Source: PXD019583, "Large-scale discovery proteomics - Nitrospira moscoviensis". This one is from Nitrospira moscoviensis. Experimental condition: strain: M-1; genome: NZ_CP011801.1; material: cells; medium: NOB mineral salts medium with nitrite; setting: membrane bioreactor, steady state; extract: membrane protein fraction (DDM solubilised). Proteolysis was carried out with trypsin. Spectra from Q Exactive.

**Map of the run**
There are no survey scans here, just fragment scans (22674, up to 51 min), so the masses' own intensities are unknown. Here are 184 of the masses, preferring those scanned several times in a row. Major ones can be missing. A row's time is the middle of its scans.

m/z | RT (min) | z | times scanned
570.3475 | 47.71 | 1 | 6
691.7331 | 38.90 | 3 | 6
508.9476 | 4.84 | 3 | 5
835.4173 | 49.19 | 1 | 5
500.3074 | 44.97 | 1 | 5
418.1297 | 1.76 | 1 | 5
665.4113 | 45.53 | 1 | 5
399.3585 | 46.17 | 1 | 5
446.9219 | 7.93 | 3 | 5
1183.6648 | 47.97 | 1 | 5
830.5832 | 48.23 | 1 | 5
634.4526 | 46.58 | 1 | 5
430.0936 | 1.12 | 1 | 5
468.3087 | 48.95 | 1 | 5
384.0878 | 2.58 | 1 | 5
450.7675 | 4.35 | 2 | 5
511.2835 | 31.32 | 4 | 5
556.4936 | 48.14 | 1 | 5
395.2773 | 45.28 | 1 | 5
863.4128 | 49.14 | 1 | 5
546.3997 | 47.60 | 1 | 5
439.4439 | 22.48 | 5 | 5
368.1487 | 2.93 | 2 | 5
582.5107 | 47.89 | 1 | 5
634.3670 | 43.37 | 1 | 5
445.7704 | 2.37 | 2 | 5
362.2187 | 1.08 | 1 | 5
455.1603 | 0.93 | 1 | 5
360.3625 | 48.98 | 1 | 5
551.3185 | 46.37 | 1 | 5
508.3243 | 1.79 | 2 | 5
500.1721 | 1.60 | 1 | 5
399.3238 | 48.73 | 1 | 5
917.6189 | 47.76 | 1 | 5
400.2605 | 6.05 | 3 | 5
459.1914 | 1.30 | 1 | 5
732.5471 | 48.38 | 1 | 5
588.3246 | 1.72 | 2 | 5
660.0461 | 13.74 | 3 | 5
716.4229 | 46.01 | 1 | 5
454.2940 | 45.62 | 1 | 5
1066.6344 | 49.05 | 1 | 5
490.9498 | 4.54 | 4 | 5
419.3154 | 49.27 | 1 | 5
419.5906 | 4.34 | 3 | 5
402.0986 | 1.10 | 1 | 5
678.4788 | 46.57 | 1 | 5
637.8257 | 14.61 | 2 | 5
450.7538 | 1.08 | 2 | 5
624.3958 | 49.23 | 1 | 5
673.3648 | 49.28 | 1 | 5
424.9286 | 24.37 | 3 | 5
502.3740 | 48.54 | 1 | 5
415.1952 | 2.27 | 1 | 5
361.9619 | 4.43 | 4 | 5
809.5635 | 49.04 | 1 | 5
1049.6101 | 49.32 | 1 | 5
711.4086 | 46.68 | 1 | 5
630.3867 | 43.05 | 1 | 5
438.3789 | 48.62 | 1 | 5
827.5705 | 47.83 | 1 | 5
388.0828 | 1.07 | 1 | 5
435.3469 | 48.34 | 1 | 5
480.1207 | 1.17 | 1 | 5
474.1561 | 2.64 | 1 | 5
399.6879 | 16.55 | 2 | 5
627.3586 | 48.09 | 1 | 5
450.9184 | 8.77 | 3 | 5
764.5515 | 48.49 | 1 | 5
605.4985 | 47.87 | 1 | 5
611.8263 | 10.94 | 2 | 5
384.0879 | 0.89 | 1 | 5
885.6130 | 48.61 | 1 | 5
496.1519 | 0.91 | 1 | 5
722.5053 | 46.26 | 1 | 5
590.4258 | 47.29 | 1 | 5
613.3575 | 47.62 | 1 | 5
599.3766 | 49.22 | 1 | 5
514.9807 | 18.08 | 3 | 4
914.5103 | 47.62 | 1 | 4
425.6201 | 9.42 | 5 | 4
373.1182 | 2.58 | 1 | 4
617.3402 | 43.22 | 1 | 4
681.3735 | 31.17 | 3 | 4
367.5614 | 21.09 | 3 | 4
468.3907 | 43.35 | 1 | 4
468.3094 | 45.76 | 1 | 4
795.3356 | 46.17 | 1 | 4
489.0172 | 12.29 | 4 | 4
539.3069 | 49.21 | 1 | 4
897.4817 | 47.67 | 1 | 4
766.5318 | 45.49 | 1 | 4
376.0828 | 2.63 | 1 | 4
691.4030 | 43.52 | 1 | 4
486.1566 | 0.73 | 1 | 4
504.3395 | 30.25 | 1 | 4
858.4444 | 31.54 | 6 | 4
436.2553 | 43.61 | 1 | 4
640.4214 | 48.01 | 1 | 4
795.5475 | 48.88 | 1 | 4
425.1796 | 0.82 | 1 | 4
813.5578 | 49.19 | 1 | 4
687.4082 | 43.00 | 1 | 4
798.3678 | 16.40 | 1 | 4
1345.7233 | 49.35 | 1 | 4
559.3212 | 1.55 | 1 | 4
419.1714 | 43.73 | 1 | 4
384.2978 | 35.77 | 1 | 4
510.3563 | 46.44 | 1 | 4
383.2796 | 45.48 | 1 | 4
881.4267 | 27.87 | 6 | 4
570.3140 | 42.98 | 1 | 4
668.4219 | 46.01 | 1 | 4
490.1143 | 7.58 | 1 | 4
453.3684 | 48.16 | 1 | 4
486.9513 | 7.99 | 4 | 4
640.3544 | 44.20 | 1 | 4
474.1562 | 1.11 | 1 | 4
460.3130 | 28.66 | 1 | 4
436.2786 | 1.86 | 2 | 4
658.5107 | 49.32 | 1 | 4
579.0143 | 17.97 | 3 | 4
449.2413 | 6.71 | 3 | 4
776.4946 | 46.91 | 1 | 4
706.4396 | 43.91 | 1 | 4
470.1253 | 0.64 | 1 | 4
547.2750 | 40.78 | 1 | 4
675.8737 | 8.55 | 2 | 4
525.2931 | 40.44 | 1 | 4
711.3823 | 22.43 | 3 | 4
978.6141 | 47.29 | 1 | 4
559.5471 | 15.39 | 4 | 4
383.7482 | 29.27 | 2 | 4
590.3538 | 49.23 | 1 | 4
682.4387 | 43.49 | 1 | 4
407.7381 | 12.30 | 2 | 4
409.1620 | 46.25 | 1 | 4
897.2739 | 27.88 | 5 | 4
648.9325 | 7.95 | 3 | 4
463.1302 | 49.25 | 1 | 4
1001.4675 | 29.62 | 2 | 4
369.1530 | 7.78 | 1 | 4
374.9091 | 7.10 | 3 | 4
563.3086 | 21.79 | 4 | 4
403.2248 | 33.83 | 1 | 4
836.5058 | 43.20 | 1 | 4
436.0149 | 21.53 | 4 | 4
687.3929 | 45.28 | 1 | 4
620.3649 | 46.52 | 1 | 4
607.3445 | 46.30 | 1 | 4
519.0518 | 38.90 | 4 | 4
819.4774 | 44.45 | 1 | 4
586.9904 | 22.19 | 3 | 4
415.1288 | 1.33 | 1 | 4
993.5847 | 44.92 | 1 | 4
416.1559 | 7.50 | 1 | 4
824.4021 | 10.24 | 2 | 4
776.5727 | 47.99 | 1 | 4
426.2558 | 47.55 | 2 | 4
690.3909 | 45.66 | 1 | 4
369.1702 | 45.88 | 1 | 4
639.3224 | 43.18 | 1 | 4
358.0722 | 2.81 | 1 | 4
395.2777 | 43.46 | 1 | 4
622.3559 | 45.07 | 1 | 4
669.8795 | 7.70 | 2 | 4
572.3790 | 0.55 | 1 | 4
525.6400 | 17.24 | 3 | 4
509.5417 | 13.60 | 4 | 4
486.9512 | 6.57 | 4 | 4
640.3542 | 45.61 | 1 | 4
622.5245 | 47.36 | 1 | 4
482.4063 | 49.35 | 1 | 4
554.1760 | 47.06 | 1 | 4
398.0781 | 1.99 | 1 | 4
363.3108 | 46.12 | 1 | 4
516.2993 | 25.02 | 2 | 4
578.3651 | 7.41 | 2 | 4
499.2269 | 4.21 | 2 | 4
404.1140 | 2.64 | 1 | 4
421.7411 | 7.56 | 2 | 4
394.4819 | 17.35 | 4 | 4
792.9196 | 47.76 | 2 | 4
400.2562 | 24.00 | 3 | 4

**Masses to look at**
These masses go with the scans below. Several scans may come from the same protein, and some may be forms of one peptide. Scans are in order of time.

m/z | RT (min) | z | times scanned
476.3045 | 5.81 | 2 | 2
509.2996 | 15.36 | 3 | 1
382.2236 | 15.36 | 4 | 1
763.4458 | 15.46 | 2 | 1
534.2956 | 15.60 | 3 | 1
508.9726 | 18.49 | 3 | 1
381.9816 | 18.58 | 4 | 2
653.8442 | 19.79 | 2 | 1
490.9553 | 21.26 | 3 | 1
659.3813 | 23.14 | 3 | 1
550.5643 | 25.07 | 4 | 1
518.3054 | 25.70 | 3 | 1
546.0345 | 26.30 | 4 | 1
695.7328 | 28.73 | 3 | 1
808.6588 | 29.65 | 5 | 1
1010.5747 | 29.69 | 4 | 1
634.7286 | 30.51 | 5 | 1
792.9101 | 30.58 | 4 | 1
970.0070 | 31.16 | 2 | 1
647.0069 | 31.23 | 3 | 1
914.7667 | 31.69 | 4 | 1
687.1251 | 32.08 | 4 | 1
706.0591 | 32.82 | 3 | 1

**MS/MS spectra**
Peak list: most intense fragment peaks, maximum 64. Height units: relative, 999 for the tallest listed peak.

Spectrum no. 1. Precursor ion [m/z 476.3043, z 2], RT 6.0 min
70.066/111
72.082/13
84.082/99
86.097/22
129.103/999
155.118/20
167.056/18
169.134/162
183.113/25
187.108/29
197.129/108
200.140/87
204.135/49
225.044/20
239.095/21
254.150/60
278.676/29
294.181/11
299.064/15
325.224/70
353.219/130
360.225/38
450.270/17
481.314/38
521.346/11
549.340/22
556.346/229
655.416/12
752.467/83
Peak labels:
mz,ion
70.066,imm(P)
72.082,imm(V)
84.082,imm(K-NH3)
183.113,b2-NH3+
187.108,y2-NH3+
200.140,b2+
204.135,y2+
254.150,PVG internal
278.676,y6++
294.181,PVP internal
325.224,KPV internal
353.219,VPVG internal
360.225,y4+
450.270,PVPVG internal
481.314,PVGVK internal
549.340,PVPVGV internal
556.346,y6+
655.416,y7+
752.467,y8+
Proposed peptide: AKPVPVGVKG
Match confidence: 0.99
Protein: Protein TolQ (tolQ, A0A0K2GHI7)

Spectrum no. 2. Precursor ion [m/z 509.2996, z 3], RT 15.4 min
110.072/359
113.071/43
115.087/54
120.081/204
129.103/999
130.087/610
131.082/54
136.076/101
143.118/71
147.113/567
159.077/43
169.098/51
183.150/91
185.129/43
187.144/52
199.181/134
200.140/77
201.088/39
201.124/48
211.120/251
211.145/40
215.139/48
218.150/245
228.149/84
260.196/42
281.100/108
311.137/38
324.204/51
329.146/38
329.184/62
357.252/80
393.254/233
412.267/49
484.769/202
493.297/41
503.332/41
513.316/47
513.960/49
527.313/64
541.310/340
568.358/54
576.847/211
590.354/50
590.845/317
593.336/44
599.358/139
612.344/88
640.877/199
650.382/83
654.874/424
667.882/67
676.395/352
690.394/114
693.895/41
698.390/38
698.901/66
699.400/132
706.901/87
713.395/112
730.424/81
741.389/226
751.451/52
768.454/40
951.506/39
Peak labels:
mz,ion
129.103,y1-H2O+
130.087,y1-NH3+
147.113,y1+
185.129,IA internal
200.140,y2-H2O+
201.088,AE internal
201.124,y2-NH3+
211.120,b2-NH3+
218.150,y2+
228.149,b2+
324.204,b3-NH3+
329.184,y3-NH3+
393.254,y7++
412.267,b4+
484.769,b9++
493.297,y9++
513.316,a5+
541.310,b5+
590.845,b11++
593.336,y11++
612.344,b6+
640.877,y12-H2O++
654.874,b12++
690.394,b13++
713.395,a7+
741.389,b7+
951.506,b9-NH3+
Proposed peptide: ARIAEAEARLVQAK
Match confidence: 0.99
Protein: RND efflux system, membrane fusion protein (NITMOv2_0024, A0A0K2G6A9)

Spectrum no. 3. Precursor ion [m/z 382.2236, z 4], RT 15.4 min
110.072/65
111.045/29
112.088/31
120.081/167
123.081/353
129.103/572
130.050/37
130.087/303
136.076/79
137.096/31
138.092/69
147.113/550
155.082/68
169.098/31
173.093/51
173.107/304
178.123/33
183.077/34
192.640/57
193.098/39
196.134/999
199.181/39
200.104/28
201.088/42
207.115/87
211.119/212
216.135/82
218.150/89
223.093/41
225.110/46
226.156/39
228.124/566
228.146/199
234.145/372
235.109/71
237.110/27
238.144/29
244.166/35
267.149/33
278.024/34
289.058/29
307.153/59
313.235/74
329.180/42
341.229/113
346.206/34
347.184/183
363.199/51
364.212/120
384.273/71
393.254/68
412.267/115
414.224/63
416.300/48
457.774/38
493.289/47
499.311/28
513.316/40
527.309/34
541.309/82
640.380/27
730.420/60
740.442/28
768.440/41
The same neutral mass as scan 2, in a different charge state and at about the same time. The peaks in common include that scan's b2+, b4+, b5+, y1+, y2+, y7++ and y9++.
Peak labels:
mz,ion
112.088,imm(R-NH3)
129.103,y1-H2O+
130.087,y1-NH3+
147.113,y1+
211.119,b2-NH3+
218.150,y2+
228.146,b2+
313.235,a3+
329.180,y3-NH3+
341.229,b3+
346.206,y3+
384.273,a4+
393.254,y7++
412.267,b4+
457.774,y8++
493.289,y9++
513.316,a5+
541.309,b5+
Proposed peptide: ARIAEAEARLVQAK
Match confidence: 0.90
Protein: RND efflux system, membrane fusion protein (NITMOv2_0024, A0A0K2G6A9)

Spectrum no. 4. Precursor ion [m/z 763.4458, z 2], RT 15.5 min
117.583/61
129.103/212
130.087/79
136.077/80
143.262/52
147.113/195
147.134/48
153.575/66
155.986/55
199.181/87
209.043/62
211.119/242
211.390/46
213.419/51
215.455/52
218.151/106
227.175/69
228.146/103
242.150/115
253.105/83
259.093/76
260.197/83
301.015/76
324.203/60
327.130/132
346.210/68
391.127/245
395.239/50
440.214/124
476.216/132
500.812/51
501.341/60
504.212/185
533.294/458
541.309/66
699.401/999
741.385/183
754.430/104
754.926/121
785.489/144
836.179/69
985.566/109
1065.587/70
Same neutral mass as scan 2, at another charge and at about the same time. The peaks in common include that scan's b2+, b5+, b7+, y1+ and y2+.
Peak labels:
mz,ion
129.103,y1-H2O+
130.087,y1-NH3+
147.113,y1+
211.119,b2-NH3+
218.151,y2+
228.146,b2+
324.203,b3-NH3+
346.210,y3+
395.239,b4-NH3+
541.309,b5+
741.385,b7+
754.430,parent-H2O++
754.926,parent-NH3++
785.489,y7+
985.566,y9+
Proposed peptide: ARIAEAEARLVQAK
Match confidence: 0.90
Protein: RND efflux system, membrane fusion protein (NITMOv2_0024, A0A0K2G6A9)

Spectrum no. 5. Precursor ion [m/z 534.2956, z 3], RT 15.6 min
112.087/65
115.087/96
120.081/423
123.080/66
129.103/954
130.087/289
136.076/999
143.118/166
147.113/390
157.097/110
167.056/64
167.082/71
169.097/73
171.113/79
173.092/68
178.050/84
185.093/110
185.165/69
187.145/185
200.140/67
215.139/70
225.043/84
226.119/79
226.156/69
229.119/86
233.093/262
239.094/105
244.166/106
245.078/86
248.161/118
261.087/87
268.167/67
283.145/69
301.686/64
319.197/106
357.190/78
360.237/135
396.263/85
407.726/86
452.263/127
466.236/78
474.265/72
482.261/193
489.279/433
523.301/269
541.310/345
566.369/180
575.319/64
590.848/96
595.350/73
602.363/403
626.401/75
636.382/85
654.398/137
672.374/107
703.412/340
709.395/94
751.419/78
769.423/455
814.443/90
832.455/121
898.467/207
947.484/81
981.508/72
Peak labels:
mz,ion
112.087,imm(R-NH3)
129.103,y1-H2O+
130.087,y1-NH3+
147.113,y1+
173.092,a2+
187.145,TI-CO internal
215.139,TI internal
229.119,LD internal
245.078,DE internal
301.686,y5++
357.190,b3+
360.237,y3+
407.726,y7-H2O++
452.263,b4-H2O+
489.279,y4+
523.301,b5-H2O+
541.310,b5+
602.363,y5+
626.401,a6+
636.382,b6-H2O+
654.398,b6+
703.412,y6+
751.419,b7-H2O+
769.423,b7+
814.443,y7-H2O+
832.455,y7+
898.467,b8+
947.484,y8+
981.508,b9-H2O+
Proposed peptide: EARIALDETIERGK
Match confidence: 0.99
Protein: Gas vesicle protein (NITMOv2_3948, A0A0K2GH95)

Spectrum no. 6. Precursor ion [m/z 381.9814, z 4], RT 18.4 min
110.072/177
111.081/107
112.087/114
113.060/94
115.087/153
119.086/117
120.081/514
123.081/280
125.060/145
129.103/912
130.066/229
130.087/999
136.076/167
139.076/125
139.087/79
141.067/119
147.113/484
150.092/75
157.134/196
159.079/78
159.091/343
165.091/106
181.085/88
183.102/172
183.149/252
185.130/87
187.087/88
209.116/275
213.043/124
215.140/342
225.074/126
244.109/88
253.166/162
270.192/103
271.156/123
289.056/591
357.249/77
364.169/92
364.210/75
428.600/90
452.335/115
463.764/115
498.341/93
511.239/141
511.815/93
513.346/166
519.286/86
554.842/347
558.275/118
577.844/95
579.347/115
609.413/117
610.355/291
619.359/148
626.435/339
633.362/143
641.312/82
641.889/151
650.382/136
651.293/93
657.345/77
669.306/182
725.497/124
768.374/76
Peak labels:
mz,ion
112.087,imm(R-NH3)
129.103,y1-H2O+
130.087,y1-NH3+
147.113,y1+
159.091,imm(W)
215.140,a2+
357.249,y3+
513.346,y4+
609.413,y5-NH3+
626.435,y5+
633.362,b11++
641.889,y11++
725.497,y6+
Proposed peptide: IEGWRGTVIRPIK
Match confidence: 0.99
Protein: Putative Small-conductance mechanosensitive channel MscS (NITMOv2_2519, A0A0K2GEC1)

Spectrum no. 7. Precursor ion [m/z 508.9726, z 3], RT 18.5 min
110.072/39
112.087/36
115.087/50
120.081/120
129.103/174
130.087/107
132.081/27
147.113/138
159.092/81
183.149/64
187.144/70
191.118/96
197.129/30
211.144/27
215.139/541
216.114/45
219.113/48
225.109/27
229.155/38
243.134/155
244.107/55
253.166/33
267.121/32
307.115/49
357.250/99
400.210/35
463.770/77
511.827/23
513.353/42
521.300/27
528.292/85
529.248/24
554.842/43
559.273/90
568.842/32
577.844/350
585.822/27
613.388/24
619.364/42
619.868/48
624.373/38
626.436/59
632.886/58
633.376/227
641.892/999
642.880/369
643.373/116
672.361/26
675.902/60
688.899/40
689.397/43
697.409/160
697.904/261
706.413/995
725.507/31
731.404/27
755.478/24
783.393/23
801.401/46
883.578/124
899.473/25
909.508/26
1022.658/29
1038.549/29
The same neutral mass as scan 6, at another charge and at about the same time. Shared peaks include scan 6's y1+, y3+, y4+, y5+, y6+ and y11++.
Peak labels:
mz,ion
112.087,imm(R-NH3)
129.103,y1-H2O+
130.087,y1-NH3+
147.113,y1+
159.092,imm(W)
183.149,PI-CO internal
211.144,PI internal
215.139,a2+
216.114,GW-CO internal
243.134,b2+
244.107,GW internal
357.250,y3+
400.210,GWR internal
511.827,y9-NH3++
513.353,y4+
626.436,y5+
632.886,y11-H2O++
633.376,y11-NH3++
641.892,y11++
697.409,y12-H2O++
697.904,y12-NH3++
706.413,y12++
725.507,y6+
883.578,y8+
899.473,b8+
Proposed peptide: IEGWRGTVIRPIK
Match confidence: 0.99
Protein: Putative Small-conductance mechanosensitive channel MscS (NITMOv2_2519, A0A0K2GEC1)

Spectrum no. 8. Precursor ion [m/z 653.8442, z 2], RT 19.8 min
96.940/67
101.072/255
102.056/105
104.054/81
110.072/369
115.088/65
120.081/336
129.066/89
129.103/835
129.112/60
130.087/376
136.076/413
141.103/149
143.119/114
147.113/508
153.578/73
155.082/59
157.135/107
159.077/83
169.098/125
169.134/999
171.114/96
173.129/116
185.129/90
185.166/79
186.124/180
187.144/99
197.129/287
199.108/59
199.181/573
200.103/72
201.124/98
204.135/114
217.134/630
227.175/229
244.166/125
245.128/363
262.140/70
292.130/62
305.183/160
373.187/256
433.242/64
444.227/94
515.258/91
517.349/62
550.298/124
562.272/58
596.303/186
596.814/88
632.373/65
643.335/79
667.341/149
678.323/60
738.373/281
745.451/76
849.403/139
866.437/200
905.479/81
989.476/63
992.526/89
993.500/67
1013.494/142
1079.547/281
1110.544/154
Peak labels:
mz,ion
101.072,imm(Q)
120.081,imm(F)
129.103,y1-H2O+
130.087,y1-NH3+
136.076,imm(Y)
147.113,y1+
169.134,a2+
197.129,b2+
201.124,y2-NH3+
305.183,y3+
373.187,PFQ internal
433.242,y4+
444.227,PFQA internal
515.258,PFQAA internal
596.303,y5+
596.814,y11-NH3++
667.341,y6+
678.323,PFQAAY internal
738.373,y7+
849.403,y8-NH3+
866.437,y8+
1013.494,y9+
1110.544,y10+
Proposed peptide: PVPFQAAYQSAK
Match confidence: 0.99
Protein: RND efflux system, membrane fusion protein (NITMOv2_0024, A0A0K2G6A9)

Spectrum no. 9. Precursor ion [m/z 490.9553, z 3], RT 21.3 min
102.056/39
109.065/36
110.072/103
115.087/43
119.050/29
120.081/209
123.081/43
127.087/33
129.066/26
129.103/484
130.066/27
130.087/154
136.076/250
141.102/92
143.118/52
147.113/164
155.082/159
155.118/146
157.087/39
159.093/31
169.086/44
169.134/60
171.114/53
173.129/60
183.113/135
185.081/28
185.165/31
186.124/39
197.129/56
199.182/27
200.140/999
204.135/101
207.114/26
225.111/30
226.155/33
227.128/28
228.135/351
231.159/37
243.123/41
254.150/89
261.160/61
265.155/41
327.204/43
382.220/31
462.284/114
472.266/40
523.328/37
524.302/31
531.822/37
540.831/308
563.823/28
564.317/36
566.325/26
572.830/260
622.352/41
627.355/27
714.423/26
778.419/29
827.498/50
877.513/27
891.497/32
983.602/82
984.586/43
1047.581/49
Peak labels:
mz,ion
129.103,y1-H2O+
130.087,y1-NH3+
147.113,y1+
186.124,y2-H2O+
200.140,a2+
204.135,y2+
228.135,b2+
254.150,VPG internal
327.204,b3+
382.220,y11+++
524.302,y10++
540.831,y11-CH4SO++
563.823,y11-H2O++
564.317,y11-NH3++
572.830,y11++
622.352,y12++
714.423,y7-CH4SO+
778.419,y7+
891.497,y8+
983.602,y10-CH4SO+
1047.581,y10+
Proposed peptide: NIVPGVIRIGTM(+15.99)GK
Match confidence: 0.99
Protein: EfeO-type cupredoxin-like domain-containing protein (NITMOv2_3898, A0A0K2GH47)

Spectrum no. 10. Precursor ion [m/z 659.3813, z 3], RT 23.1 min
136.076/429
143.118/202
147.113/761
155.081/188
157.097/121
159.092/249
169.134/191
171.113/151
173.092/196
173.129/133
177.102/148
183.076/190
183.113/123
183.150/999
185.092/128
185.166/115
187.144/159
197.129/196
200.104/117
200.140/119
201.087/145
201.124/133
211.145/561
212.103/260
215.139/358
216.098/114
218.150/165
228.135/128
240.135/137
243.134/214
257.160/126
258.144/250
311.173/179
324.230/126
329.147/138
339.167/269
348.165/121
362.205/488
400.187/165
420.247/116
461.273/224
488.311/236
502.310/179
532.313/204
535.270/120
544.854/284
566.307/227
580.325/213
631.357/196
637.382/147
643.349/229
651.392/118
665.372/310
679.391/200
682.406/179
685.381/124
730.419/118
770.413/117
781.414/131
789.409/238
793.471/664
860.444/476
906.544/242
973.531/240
Peak labels:
mz,ion
147.113,y1+
173.092,y3-NH3++
257.160,y2-H2O+
258.144,y2-NH3+
311.173,a3+
324.230,PLL internal
329.147,AEQ internal
339.167,b3+
362.205,y3+
400.187,AEQA internal
461.273,y4+
502.310,b9++
532.313,y5+
566.307,b5+
637.382,a6+
643.349,y6-NH3+
665.372,b6+
789.409,y7+
793.471,b7+
860.444,y8+
973.531,y9+
Proposed peptide: (-17.03)-QNLARVKPLLAEQAVSQK
Match confidence: 0.99
Protein: RND efflux system, membrane fusion protein (NITMOv2_0024, A0A0K2G6A9)

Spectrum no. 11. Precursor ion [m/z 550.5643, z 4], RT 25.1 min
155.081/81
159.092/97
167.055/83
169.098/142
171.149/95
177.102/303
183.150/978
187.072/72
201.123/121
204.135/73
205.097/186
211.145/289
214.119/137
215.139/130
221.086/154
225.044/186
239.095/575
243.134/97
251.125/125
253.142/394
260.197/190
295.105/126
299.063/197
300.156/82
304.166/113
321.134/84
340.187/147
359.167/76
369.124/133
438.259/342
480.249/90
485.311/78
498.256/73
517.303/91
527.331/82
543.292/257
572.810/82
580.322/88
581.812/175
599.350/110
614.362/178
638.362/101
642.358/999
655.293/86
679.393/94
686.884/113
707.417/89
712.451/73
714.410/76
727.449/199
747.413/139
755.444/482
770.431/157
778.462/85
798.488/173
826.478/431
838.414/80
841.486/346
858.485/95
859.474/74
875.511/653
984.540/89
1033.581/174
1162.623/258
Peak labels:
mz,ion
169.098,AP internal
183.150,PI-CO internal
187.072,EG internal
211.145,PI internal
215.139,IE-CO internal
243.134,IE internal
260.197,y2+
300.156,IEG internal
340.187,PIE internal
359.167,b3+
438.259,y8++
498.256,PIEGT internal
527.331,y5-NH3+
543.292,b5+
572.810,y11-H2O++
581.812,y11++
614.362,a6+
638.362,y12++
642.358,b6+
686.884,y13++
707.417,y6+
727.449,a7+
755.444,b7+
770.431,y15-NH3++
778.462,y7+
798.488,a8+
826.478,b8+
858.485,y8-NH3+
875.511,y8+
1033.581,y10+
1162.623,y11+
Proposed peptide: DSRLAVIAPIEGTPAYRAGIK via the M+1 peak
Match confidence: 0.99
Protein: Carboxy-terminal-processing protease (ctpA, A0A0K2GG72)

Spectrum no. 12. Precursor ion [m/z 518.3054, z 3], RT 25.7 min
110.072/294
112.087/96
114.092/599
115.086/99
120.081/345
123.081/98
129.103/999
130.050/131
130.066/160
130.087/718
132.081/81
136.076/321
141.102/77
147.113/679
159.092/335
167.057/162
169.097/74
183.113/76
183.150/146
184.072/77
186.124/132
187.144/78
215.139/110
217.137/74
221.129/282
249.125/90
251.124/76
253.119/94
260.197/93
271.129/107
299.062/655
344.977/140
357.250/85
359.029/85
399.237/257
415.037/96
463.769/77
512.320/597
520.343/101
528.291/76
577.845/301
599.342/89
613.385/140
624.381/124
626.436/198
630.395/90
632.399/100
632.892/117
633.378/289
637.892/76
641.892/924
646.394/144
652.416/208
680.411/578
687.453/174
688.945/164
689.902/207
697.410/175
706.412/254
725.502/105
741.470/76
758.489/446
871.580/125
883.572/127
Against scan 6, the neutral mass is about 28.00 Da heavier. Recurring here: that scan's y1+, y3+, y5+, y6+ and y11++.
Peak labels:
mz,ion
112.087,imm(R-NH3)
114.092,a1+
129.103,y1-H2O+
130.087,y1-NH3+
147.113,y1+
159.092,imm(W)
253.119,b2-H2O+
260.197,y2+
271.129,b2+
357.250,y3+
520.343,y9++
613.385,y10++
626.436,y5+
632.892,y11-H2O++
633.378,y11-NH3++
641.892,y11++
697.410,y12-H2O++
706.412,y12++
725.502,y6+
883.572,y8+
Proposed peptide: (+27.99)-IEGWRGTVIRPIK
Match confidence: 0.90
Protein: Putative Small-conductance mechanosensitive channel MscS (NITMOv2_2519, A0A0K2GEC1)

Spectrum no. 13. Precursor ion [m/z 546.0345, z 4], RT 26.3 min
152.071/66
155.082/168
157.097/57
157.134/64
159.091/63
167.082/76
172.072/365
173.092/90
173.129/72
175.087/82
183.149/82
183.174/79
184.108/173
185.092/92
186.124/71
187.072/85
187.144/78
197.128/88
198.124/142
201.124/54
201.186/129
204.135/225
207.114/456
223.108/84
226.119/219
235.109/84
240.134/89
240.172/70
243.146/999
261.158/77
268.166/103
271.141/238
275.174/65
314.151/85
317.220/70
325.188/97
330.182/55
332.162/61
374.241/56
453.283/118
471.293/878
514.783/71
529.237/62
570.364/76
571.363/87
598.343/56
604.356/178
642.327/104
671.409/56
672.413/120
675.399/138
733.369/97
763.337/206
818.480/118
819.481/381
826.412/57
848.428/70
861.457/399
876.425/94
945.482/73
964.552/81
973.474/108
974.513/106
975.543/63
Peak labels:
mz,ion
207.114,a2+
235.109,b2+
604.356,y5+
675.399,y6+
763.337,b7+
848.428,a8+
861.457,y8+
876.425,b8+
945.482,y17++
973.474,b9+
Proposed peptide: AYGERGELPSFIGEAGPFRK
Match confidence: 0.90
Protein: HTH cro/C1-type domain-containing protein (NITMOv2_1394, A0A0K2GA19)

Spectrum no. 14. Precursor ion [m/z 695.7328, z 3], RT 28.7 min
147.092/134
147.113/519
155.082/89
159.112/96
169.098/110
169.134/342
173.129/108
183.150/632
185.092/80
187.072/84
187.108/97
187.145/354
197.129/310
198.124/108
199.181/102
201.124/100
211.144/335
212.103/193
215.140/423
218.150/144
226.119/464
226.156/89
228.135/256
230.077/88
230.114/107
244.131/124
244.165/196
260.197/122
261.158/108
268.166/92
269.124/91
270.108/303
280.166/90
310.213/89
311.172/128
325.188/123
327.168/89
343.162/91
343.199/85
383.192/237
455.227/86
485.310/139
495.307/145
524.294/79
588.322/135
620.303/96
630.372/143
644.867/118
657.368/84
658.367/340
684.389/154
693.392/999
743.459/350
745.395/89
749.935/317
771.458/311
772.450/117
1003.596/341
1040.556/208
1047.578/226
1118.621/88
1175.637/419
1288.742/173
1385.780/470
Peak labels:
mz,ion
147.113,y1+
201.124,y2-NH3+
218.150,y2+
226.119,b3-H2O+
230.077,GDG internal
244.131,b3+
268.166,PLG internal
325.188,QTI-H2O internal
343.162,LGDG internal
343.199,QTI internal
383.192,PLGD internal
455.227,b5-H2O+
588.322,y12++
644.867,y13++
684.389,y14-H2O++
693.392,y14++
749.935,y15++
1003.596,y10+
1118.621,y11+
1175.637,y12+
1385.780,y14+
Proposed peptide: GSVQTILPLGDGSGLRLTTAK via the M+1 peak
Match confidence: 0.90
Protein: Carboxy-terminal-processing protease (ctpA, A0A0K2GG72)

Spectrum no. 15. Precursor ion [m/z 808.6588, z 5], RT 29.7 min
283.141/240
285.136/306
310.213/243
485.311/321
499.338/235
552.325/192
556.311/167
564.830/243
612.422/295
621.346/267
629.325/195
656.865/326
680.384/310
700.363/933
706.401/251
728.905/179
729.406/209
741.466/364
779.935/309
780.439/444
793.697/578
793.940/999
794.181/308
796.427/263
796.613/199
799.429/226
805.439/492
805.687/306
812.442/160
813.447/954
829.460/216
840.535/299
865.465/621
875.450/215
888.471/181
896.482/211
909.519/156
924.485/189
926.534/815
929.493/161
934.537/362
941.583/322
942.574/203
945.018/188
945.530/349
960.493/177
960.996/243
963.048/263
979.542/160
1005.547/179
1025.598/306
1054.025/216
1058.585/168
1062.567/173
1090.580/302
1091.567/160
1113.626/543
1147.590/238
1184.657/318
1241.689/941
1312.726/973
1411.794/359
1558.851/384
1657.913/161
Peak labels:
mz,ion
283.141,QGP internal
310.213,LVP internal
499.338,y4+
552.325,PQRAV internal
612.422,y5+
621.346,y12++
629.325,b6+
656.865,y13++
680.384,PQRAVQ internal
700.363,b7+
706.401,y14++
741.466,y6+
779.935,y15++
780.439,b15-NH3++
796.427,b8-NH3+
813.447,b8+
829.460,y16++
840.535,y7+
926.534,b9+
934.537,y18++
941.583,y8+
945.530,b18++
963.048,y19++
1005.547,y29+++
1025.598,b10+
1113.626,y10+
1184.657,y11+
1241.689,y12+
1312.726,y13+
1411.794,y14+
1558.851,y15+
1657.913,y16+
Proposed peptide: GTVKENAILVPQRAVQQGPQGPIVFVAGAGDTVEIRPVK
Match confidence: 0.99
Protein: RND efflux system, membrane fusion protein (NITMOv2_0024, A0A0K2G6A9)

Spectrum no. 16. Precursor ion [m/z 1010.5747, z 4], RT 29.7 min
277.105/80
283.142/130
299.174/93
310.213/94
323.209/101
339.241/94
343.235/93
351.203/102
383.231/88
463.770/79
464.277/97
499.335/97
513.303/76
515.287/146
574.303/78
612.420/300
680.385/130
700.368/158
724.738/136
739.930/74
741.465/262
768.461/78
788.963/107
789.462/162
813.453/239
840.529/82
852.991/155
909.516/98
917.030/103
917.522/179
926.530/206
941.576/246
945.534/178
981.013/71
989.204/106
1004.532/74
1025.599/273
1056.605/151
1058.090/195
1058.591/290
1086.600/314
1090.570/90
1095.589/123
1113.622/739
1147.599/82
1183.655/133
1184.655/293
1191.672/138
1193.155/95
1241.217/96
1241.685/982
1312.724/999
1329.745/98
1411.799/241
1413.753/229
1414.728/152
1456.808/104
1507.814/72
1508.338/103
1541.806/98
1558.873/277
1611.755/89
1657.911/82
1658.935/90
The same neutral mass as scan 15, at another charge and at about the same time. Recurring here: that scan's y8+, y10+, y11+, y12+, y13+, y14+, y15+ and y16+.
Peak labels:
mz,ion
283.142,QGP internal
299.174,NAI internal
310.213,LVP internal
343.235,y3+
463.770,b9++
499.335,y4+
513.303,b10++
515.287,b5+
612.420,y5+
680.385,PQRAVQ internal
700.368,b7+
724.738,b21+++
741.465,y6+
788.963,b15++
789.462,b15++ isotope
813.453,b8+
840.529,y7+
852.991,b16++
909.516,b9-NH3+
917.030,b17++
926.530,b9+
941.576,y8+
945.534,b18++
1025.599,b10+
1056.605,y9+
1058.090,b20++
1058.591,b20++ isotope
1086.600,b21++
1095.589,y22-NH3++
1113.622,y10+
1184.655,y11+
1191.672,b23++
1241.217,b24++
1241.685,y12+
1312.724,y13+
1411.799,y14+
1507.814,y29++
1558.873,y15+
1657.911,y16+
Proposed peptide: GTVKENAILVPQRAVQQGPQGPIVFVAGAGDTVEIRPVK
Match confidence: 0.99
Protein: RND efflux system, membrane fusion protein (NITMOv2_0024, A0A0K2G6A9)

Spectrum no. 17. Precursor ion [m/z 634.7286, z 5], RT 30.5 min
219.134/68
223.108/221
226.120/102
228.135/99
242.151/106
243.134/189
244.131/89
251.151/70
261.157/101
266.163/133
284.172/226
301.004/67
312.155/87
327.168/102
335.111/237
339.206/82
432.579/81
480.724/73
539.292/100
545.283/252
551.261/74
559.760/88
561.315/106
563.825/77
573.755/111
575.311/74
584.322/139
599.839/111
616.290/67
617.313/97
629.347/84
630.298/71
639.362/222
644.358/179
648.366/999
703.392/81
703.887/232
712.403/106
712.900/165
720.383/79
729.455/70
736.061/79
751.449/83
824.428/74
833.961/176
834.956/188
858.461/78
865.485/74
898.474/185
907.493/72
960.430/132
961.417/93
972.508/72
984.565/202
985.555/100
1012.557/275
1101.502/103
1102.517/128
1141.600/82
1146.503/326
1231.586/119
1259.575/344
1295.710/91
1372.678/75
Peak labels:
mz,ion
226.120,QP internal
228.135,VQ internal
243.134,IE internal
244.131,SGV internal
266.163,y2-H2O+
284.172,y2+
432.579,y12+++
539.292,PGERV internal
545.283,y5+
573.755,b9++
599.839,y11++
630.298,b10++
639.362,y12-H2O++
644.358,y6+
648.366,y12++
703.392,y13-H2O++
703.887,y13-NH3++
712.403,y13++
712.900,y13++ isotope
833.961,y16++
898.474,y17++
960.430,b8+
1146.503,b9+
1231.586,a10+
1259.575,b10+
1295.710,y12+
1372.678,b11+
Proposed peptide: ASSWQDREWIIESGVQPGERVIVGGFHK via the M+2 peak
Match confidence: 0.90
Protein: RND efflux system, membrane fusion protein (NITMOv2_0024, A0A0K2G6A9)

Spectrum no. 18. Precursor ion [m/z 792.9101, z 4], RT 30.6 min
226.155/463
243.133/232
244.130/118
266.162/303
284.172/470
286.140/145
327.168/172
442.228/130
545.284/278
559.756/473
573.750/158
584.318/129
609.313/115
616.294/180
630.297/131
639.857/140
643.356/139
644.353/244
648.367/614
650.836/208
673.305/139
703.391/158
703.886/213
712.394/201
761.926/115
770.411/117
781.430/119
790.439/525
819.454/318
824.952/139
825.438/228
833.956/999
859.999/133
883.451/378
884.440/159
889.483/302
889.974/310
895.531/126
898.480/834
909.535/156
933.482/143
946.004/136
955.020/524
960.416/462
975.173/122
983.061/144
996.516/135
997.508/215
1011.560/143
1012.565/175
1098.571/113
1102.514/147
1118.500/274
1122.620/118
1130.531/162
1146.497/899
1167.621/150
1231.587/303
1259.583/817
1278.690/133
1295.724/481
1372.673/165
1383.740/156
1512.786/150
Peak labels:
mz,ion
243.133,IE internal
244.130,SGV internal
266.162,y2-H2O+
284.172,y2+
545.284,y5+
573.750,b9++
630.297,b10++
639.857,y12-NH3++
644.353,y6+
648.367,y12++
703.391,y13-H2O++
703.886,y13-NH3++
712.394,y13++
761.926,y14++
781.430,y15-H2O++
790.439,y15++
824.952,y16-H2O++
825.438,y16-NH3++
833.956,y16++
889.974,y17-NH3++
898.480,y17++
955.020,y18++
960.416,b8+
1011.560,y19++
1118.500,a9+
1146.497,b9+
1231.587,a10+
1259.583,b10+
1278.690,y12-NH3+
1295.724,y12+
1372.673,b11+
Proposed peptide: ASSWQDREWIIESGVQPGERVIVGGFHK via the M+1 peak
Match confidence: 0.90
Protein: RND efflux system, membrane fusion protein (NITMOv2_0024, A0A0K2G6A9)

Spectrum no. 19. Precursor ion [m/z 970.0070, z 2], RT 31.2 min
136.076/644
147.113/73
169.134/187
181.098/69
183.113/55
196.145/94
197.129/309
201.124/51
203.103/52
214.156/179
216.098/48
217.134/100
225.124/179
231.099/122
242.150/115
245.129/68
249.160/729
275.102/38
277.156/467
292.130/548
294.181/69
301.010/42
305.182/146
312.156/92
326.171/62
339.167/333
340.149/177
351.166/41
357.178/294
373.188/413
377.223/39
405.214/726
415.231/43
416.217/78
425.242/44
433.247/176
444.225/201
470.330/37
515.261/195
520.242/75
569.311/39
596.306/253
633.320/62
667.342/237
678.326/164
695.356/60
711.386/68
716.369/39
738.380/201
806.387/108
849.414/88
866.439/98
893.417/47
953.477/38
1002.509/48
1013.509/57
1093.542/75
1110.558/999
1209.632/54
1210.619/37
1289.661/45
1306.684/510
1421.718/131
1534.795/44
Against scan 8, the neutral mass is about 632.33 Da heavier. Recurring here: scan 8's y3+, y4+, y5+, y6+, y7+, y8+, y9+ and y10+.
Peak labels:
mz,ion
136.076,imm(Y)
147.113,y1+
169.134,PV-CO internal
197.129,PV internal
201.124,y2-NH3+
214.156,QI-CO internal
216.098,QS internal
217.134,PF-CO internal
242.150,QI internal
245.129,PF internal
249.160,a2+
277.156,b2+
292.130,YQ internal
294.181,PVP internal
305.182,y3+
312.156,DPV internal
326.171,IDP internal
357.178,QID internal
373.188,PFQ internal
377.223,a3+
405.214,b3+
415.231,y4-H2O+
416.217,y4-NH3+
425.242,IDPV internal
433.247,y4+
444.225,PFQA internal
515.261,PFQAA internal
520.242,YQID internal
569.311,PVPFQ internal
596.306,y5+
633.320,b5+
667.342,y6+
678.326,PFQAAY internal
738.380,y7+
849.414,y8-NH3+
866.439,y8+
1013.509,y9+
1093.542,y10-NH3+
1110.558,y10+
1209.632,y11+
1289.661,y12-NH3+
1306.684,y12+
1421.718,y13+
1534.795,y14+
Proposed peptide: LYQIDPVPFQAAYQSAK
Match confidence: 0.99
Protein: RND efflux system, membrane fusion protein (NITMOv2_0024, A0A0K2G6A9)

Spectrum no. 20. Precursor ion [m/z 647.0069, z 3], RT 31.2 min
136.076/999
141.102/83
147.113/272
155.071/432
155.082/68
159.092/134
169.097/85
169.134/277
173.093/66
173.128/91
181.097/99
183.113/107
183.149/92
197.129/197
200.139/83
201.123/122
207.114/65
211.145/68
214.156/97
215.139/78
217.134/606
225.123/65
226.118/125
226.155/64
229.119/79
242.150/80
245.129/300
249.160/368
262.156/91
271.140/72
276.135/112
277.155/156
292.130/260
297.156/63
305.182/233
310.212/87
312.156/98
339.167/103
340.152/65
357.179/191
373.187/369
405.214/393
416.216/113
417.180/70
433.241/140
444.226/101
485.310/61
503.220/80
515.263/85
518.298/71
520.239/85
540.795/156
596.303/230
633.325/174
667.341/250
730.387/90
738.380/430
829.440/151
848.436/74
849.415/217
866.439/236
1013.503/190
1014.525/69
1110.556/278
The same neutral mass as scan 19, in a different charge state and at about the same time. Shared peaks include that scan's y3+, y4+, y5+, y6+, y7+, y8+, y9+ and y10+.
Peak labels:
mz,ion
136.076,imm(Y)
147.113,y1+
169.134,PV-CO internal
197.129,PV internal
200.139,y2-H2O+
201.123,y2-NH3+
214.156,QI-CO internal
217.134,PF-CO internal
229.119,ID internal
242.150,QI internal
245.129,PF internal
249.160,a2+
271.140,QAA internal
276.135,FQ internal
277.155,b2+
292.130,YQ internal
305.182,y3+
312.156,DPV internal
357.179,QID internal
373.187,PFQ internal
405.214,b3+
416.216,y4-NH3+
433.241,y4+
444.226,PFQA internal
515.263,PFQAA internal
518.298,b4+
520.239,YQID internal
596.303,y5+
633.325,b5+
667.341,y6+
738.380,y7+
829.440,b7+
848.436,y8-H2O+
849.415,y8-NH3+
866.439,y8+
1013.503,y9+
1110.556,y10+
Proposed peptide: LYQIDPVPFQAAYQSAK
Match confidence: 0.99
Protein: RND efflux system, membrane fusion protein (NITMOv2_0024, A0A0K2G6A9)

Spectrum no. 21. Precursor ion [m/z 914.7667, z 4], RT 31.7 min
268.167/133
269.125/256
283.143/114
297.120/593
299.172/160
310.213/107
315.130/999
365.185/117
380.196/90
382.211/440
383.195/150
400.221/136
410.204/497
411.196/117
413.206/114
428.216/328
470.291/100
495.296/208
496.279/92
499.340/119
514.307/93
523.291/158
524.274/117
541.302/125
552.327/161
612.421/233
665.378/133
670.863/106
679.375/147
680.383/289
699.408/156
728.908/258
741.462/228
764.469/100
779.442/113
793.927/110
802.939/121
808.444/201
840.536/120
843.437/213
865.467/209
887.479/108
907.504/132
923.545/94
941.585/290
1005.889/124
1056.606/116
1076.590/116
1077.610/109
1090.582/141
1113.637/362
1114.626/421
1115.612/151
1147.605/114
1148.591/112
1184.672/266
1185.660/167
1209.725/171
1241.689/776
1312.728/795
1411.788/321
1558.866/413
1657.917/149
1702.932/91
Peak labels:
mz,ion
268.167,GPI internal
283.143,QGP internal
297.120,b3-H2O+
299.172,NAI internal
310.213,LVP internal
315.130,b3+
380.196,PQGP internal
400.221,a4+
410.204,b4-H2O+
428.216,b4+
499.340,y4+
523.291,b5-H2O+
524.274,b5-NH3+
541.302,b5+
552.327,PQRAV internal
612.421,y5+
680.383,PQRAVQ internal
741.462,y6+
840.536,y7+
865.467,b8+
941.585,y8+
1056.606,y9+
1113.637,y10+
1184.672,y11+
1241.689,y12+
1312.728,y13+
1411.788,y14+
1558.866,y15+
1657.917,y16+
Proposed peptide: ENAILVPQRAVQQGPQGPIVFVAGAGDTVEIRPVK via the M+2 peak
Match confidence: 0.95
Protein: RND efflux system, membrane fusion protein (NITMOv2_0024, A0A0K2G6A9)

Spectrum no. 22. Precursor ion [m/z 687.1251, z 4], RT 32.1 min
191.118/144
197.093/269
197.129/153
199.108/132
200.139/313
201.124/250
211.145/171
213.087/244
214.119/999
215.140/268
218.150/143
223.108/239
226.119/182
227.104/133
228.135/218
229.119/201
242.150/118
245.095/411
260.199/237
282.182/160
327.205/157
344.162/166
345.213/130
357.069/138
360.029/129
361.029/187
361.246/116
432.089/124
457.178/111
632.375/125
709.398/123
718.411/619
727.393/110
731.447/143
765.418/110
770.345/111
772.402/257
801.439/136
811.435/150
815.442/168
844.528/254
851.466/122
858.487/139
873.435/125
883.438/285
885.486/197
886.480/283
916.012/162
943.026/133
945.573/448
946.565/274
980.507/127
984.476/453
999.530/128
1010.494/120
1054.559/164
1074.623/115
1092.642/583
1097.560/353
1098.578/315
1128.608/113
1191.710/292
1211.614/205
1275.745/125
Peak labels:
mz,ion
197.093,b2-NH3+
214.119,b2+
260.199,y2+
282.182,y7+++
327.205,b3+
344.162,PM(+15.99)V internal
361.246,y3+
457.178,PDPM(+15.99) internal
632.375,y5+
709.398,y12-H2O++
718.411,y12++
731.447,y6+
815.442,y14-H2O++
844.528,y7+
945.573,y8+
980.507,b9-NH3+
1074.623,y9-H2O+
1092.642,y9+
1098.578,b10+
1191.710,y10+
Proposed peptide: VNLTIQRDGTPDPM(+15.99)VFTLVRDTIK
Match confidence: 0.99
Protein: Carboxy-terminal-processing protease (ctpA, A0A0K2GG72)

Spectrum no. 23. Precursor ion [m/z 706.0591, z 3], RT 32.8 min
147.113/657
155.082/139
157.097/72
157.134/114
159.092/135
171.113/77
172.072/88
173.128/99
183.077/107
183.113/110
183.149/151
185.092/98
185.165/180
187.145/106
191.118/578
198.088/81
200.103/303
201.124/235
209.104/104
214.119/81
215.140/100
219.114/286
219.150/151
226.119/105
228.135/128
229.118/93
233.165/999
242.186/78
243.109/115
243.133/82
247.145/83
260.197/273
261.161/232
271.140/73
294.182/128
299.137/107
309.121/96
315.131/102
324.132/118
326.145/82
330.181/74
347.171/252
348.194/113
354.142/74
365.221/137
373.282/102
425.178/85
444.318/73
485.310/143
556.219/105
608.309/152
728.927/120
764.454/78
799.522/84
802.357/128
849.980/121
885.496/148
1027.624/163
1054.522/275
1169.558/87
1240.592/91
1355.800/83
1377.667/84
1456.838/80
Peak labels:
mz,ion
147.113,y1+
187.145,y3++
191.118,a2+
219.114,b2+
242.186,y2-H2O+
243.109,AGN internal
260.197,y2+
271.140,AQA internal
347.171,b3+
373.282,y3+
444.318,y4+
728.927,y13++
764.454,y14++
799.522,y7+
849.980,y16++
885.496,y17++
1027.624,y9+
1355.800,y12+
1456.838,y13+
Proposed peptide: FAQAGNATTNILDRAQALLK
Match confidence: 0.99
Protein: Putative membrane protein (NITMOv2_3347, A0A0K2GFV9)

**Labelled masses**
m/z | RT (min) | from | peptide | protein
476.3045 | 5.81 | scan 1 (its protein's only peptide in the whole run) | AKPVPVGVKG | tolQ (rests on one peptide)
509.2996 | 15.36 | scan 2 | ARIAEAEARLVQAK | RND efflux system, membrane fusion protein (A0A0K2G6A9)
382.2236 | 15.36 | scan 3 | ARIAEAEARLVQAK | RND efflux system, membrane fusion protein (A0A0K2G6A9)
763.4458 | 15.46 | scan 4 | ARIAEAEARLVQAK | RND efflux system, membrane fusion protein (A0A0K2G6A9)
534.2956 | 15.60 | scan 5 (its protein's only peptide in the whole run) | EARIALDETIERGK | Gas vesicle protein (A0A0K2GH95) (rests on one peptide)
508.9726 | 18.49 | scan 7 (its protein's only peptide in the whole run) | IEGWRGTVIRPIK | Putative Small-conductance mechanosensitive channel MscS (A0A0K2GEC1) (rests on one peptide)
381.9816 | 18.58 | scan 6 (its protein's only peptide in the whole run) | IEGWRGTVIRPIK | Putative Small-conductance mechanosensitive channel MscS (A0A0K2GEC1) (rests on one peptide)
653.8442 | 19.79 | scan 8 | PVPFQAAYQSAK | RND efflux system, membrane fusion protein (A0A0K2G6A9)
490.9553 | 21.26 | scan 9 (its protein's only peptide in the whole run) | NIVPGVIRIGTM(+15.99)GK | EfeO-type cupredoxin-like domain-containing protein (A0A0K2GH47) (rests on one peptide)
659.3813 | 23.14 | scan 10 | (-17.03)-QNLARVKPLLAEQAVSQK | RND efflux system, membrane fusion protein (A0A0K2G6A9)
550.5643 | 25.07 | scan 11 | DSRLAVIAPIEGTPAYRAGIK via the M+1 peak | ctpA
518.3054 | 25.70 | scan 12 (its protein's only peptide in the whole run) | (+27.99)-IEGWRGTVIRPIK | Putative Small-conductance mechanosensitive channel MscS (A0A0K2GEC1) (rests on one peptide)
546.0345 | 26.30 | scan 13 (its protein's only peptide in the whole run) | AYGERGELPSFIGEAGPFRK | HTH cro/C1-type domain-containing protein (A0A0K2GA19) (rests on one peptide)
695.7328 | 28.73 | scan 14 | GSVQTILPLGDGSGLRLTTAK via the M+1 peak | ctpA
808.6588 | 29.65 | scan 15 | GTVKENAILVPQRAVQQGPQGPIVFVAGAGDTVEIRPVK | RND efflux system, membrane fusion protein (A0A0K2G6A9)
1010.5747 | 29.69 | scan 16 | GTVKENAILVPQRAVQQGPQGPIVFVAGAGDTVEIRPVK | RND efflux system, membrane fusion protein (A0A0K2G6A9)
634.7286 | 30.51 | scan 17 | ASSWQDREWIIESGVQPGERVIVGGFHK via the M+2 peak | RND efflux system, membrane fusion protein (A0A0K2G6A9)
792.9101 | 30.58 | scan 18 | ASSWQDREWIIESGVQPGERVIVGGFHK via the M+1 peak | RND efflux system, membrane fusion protein (A0A0K2G6A9)
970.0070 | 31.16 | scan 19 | LYQIDPVPFQAAYQSAK | RND efflux system, membrane fusion protein (A0A0K2G6A9)
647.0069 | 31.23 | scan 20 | LYQIDPVPFQAAYQSAK | RND efflux system, membrane fusion protein (A0A0K2G6A9)
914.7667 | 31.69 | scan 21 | ENAILVPQRAVQQGPQGPIVFVAGAGDTVEIRPVK via the M+2 peak | RND efflux system, membrane fusion protein (A0A0K2G6A9)
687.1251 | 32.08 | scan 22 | VNLTIQRDGTPDPM(+15.99)VFTLVRDTIK | ctpA
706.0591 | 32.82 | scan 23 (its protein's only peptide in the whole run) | FAQAGNATTNILDRAQALLK | Putative membrane protein (A0A0K2GFV9) (rests on one peptide)

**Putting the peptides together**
- Scans 2, 3, 4, 8, 10, 15, 16, 17, 18, 19, 20 and 21: 7 peptides of RND efflux system, membrane fusion protein (NITMOv2_0024, A0A0K2G6A9). These scans cover residues 98-146 and 304-370 of its 415 residues.
- Scans 11, 14 and 22: 3 peptides of Carboxy-terminal-processing protease (ctpA, A0A0K2GG72). These scans cover residues 112-132, 165-188 and 322-342 of its 442 residues.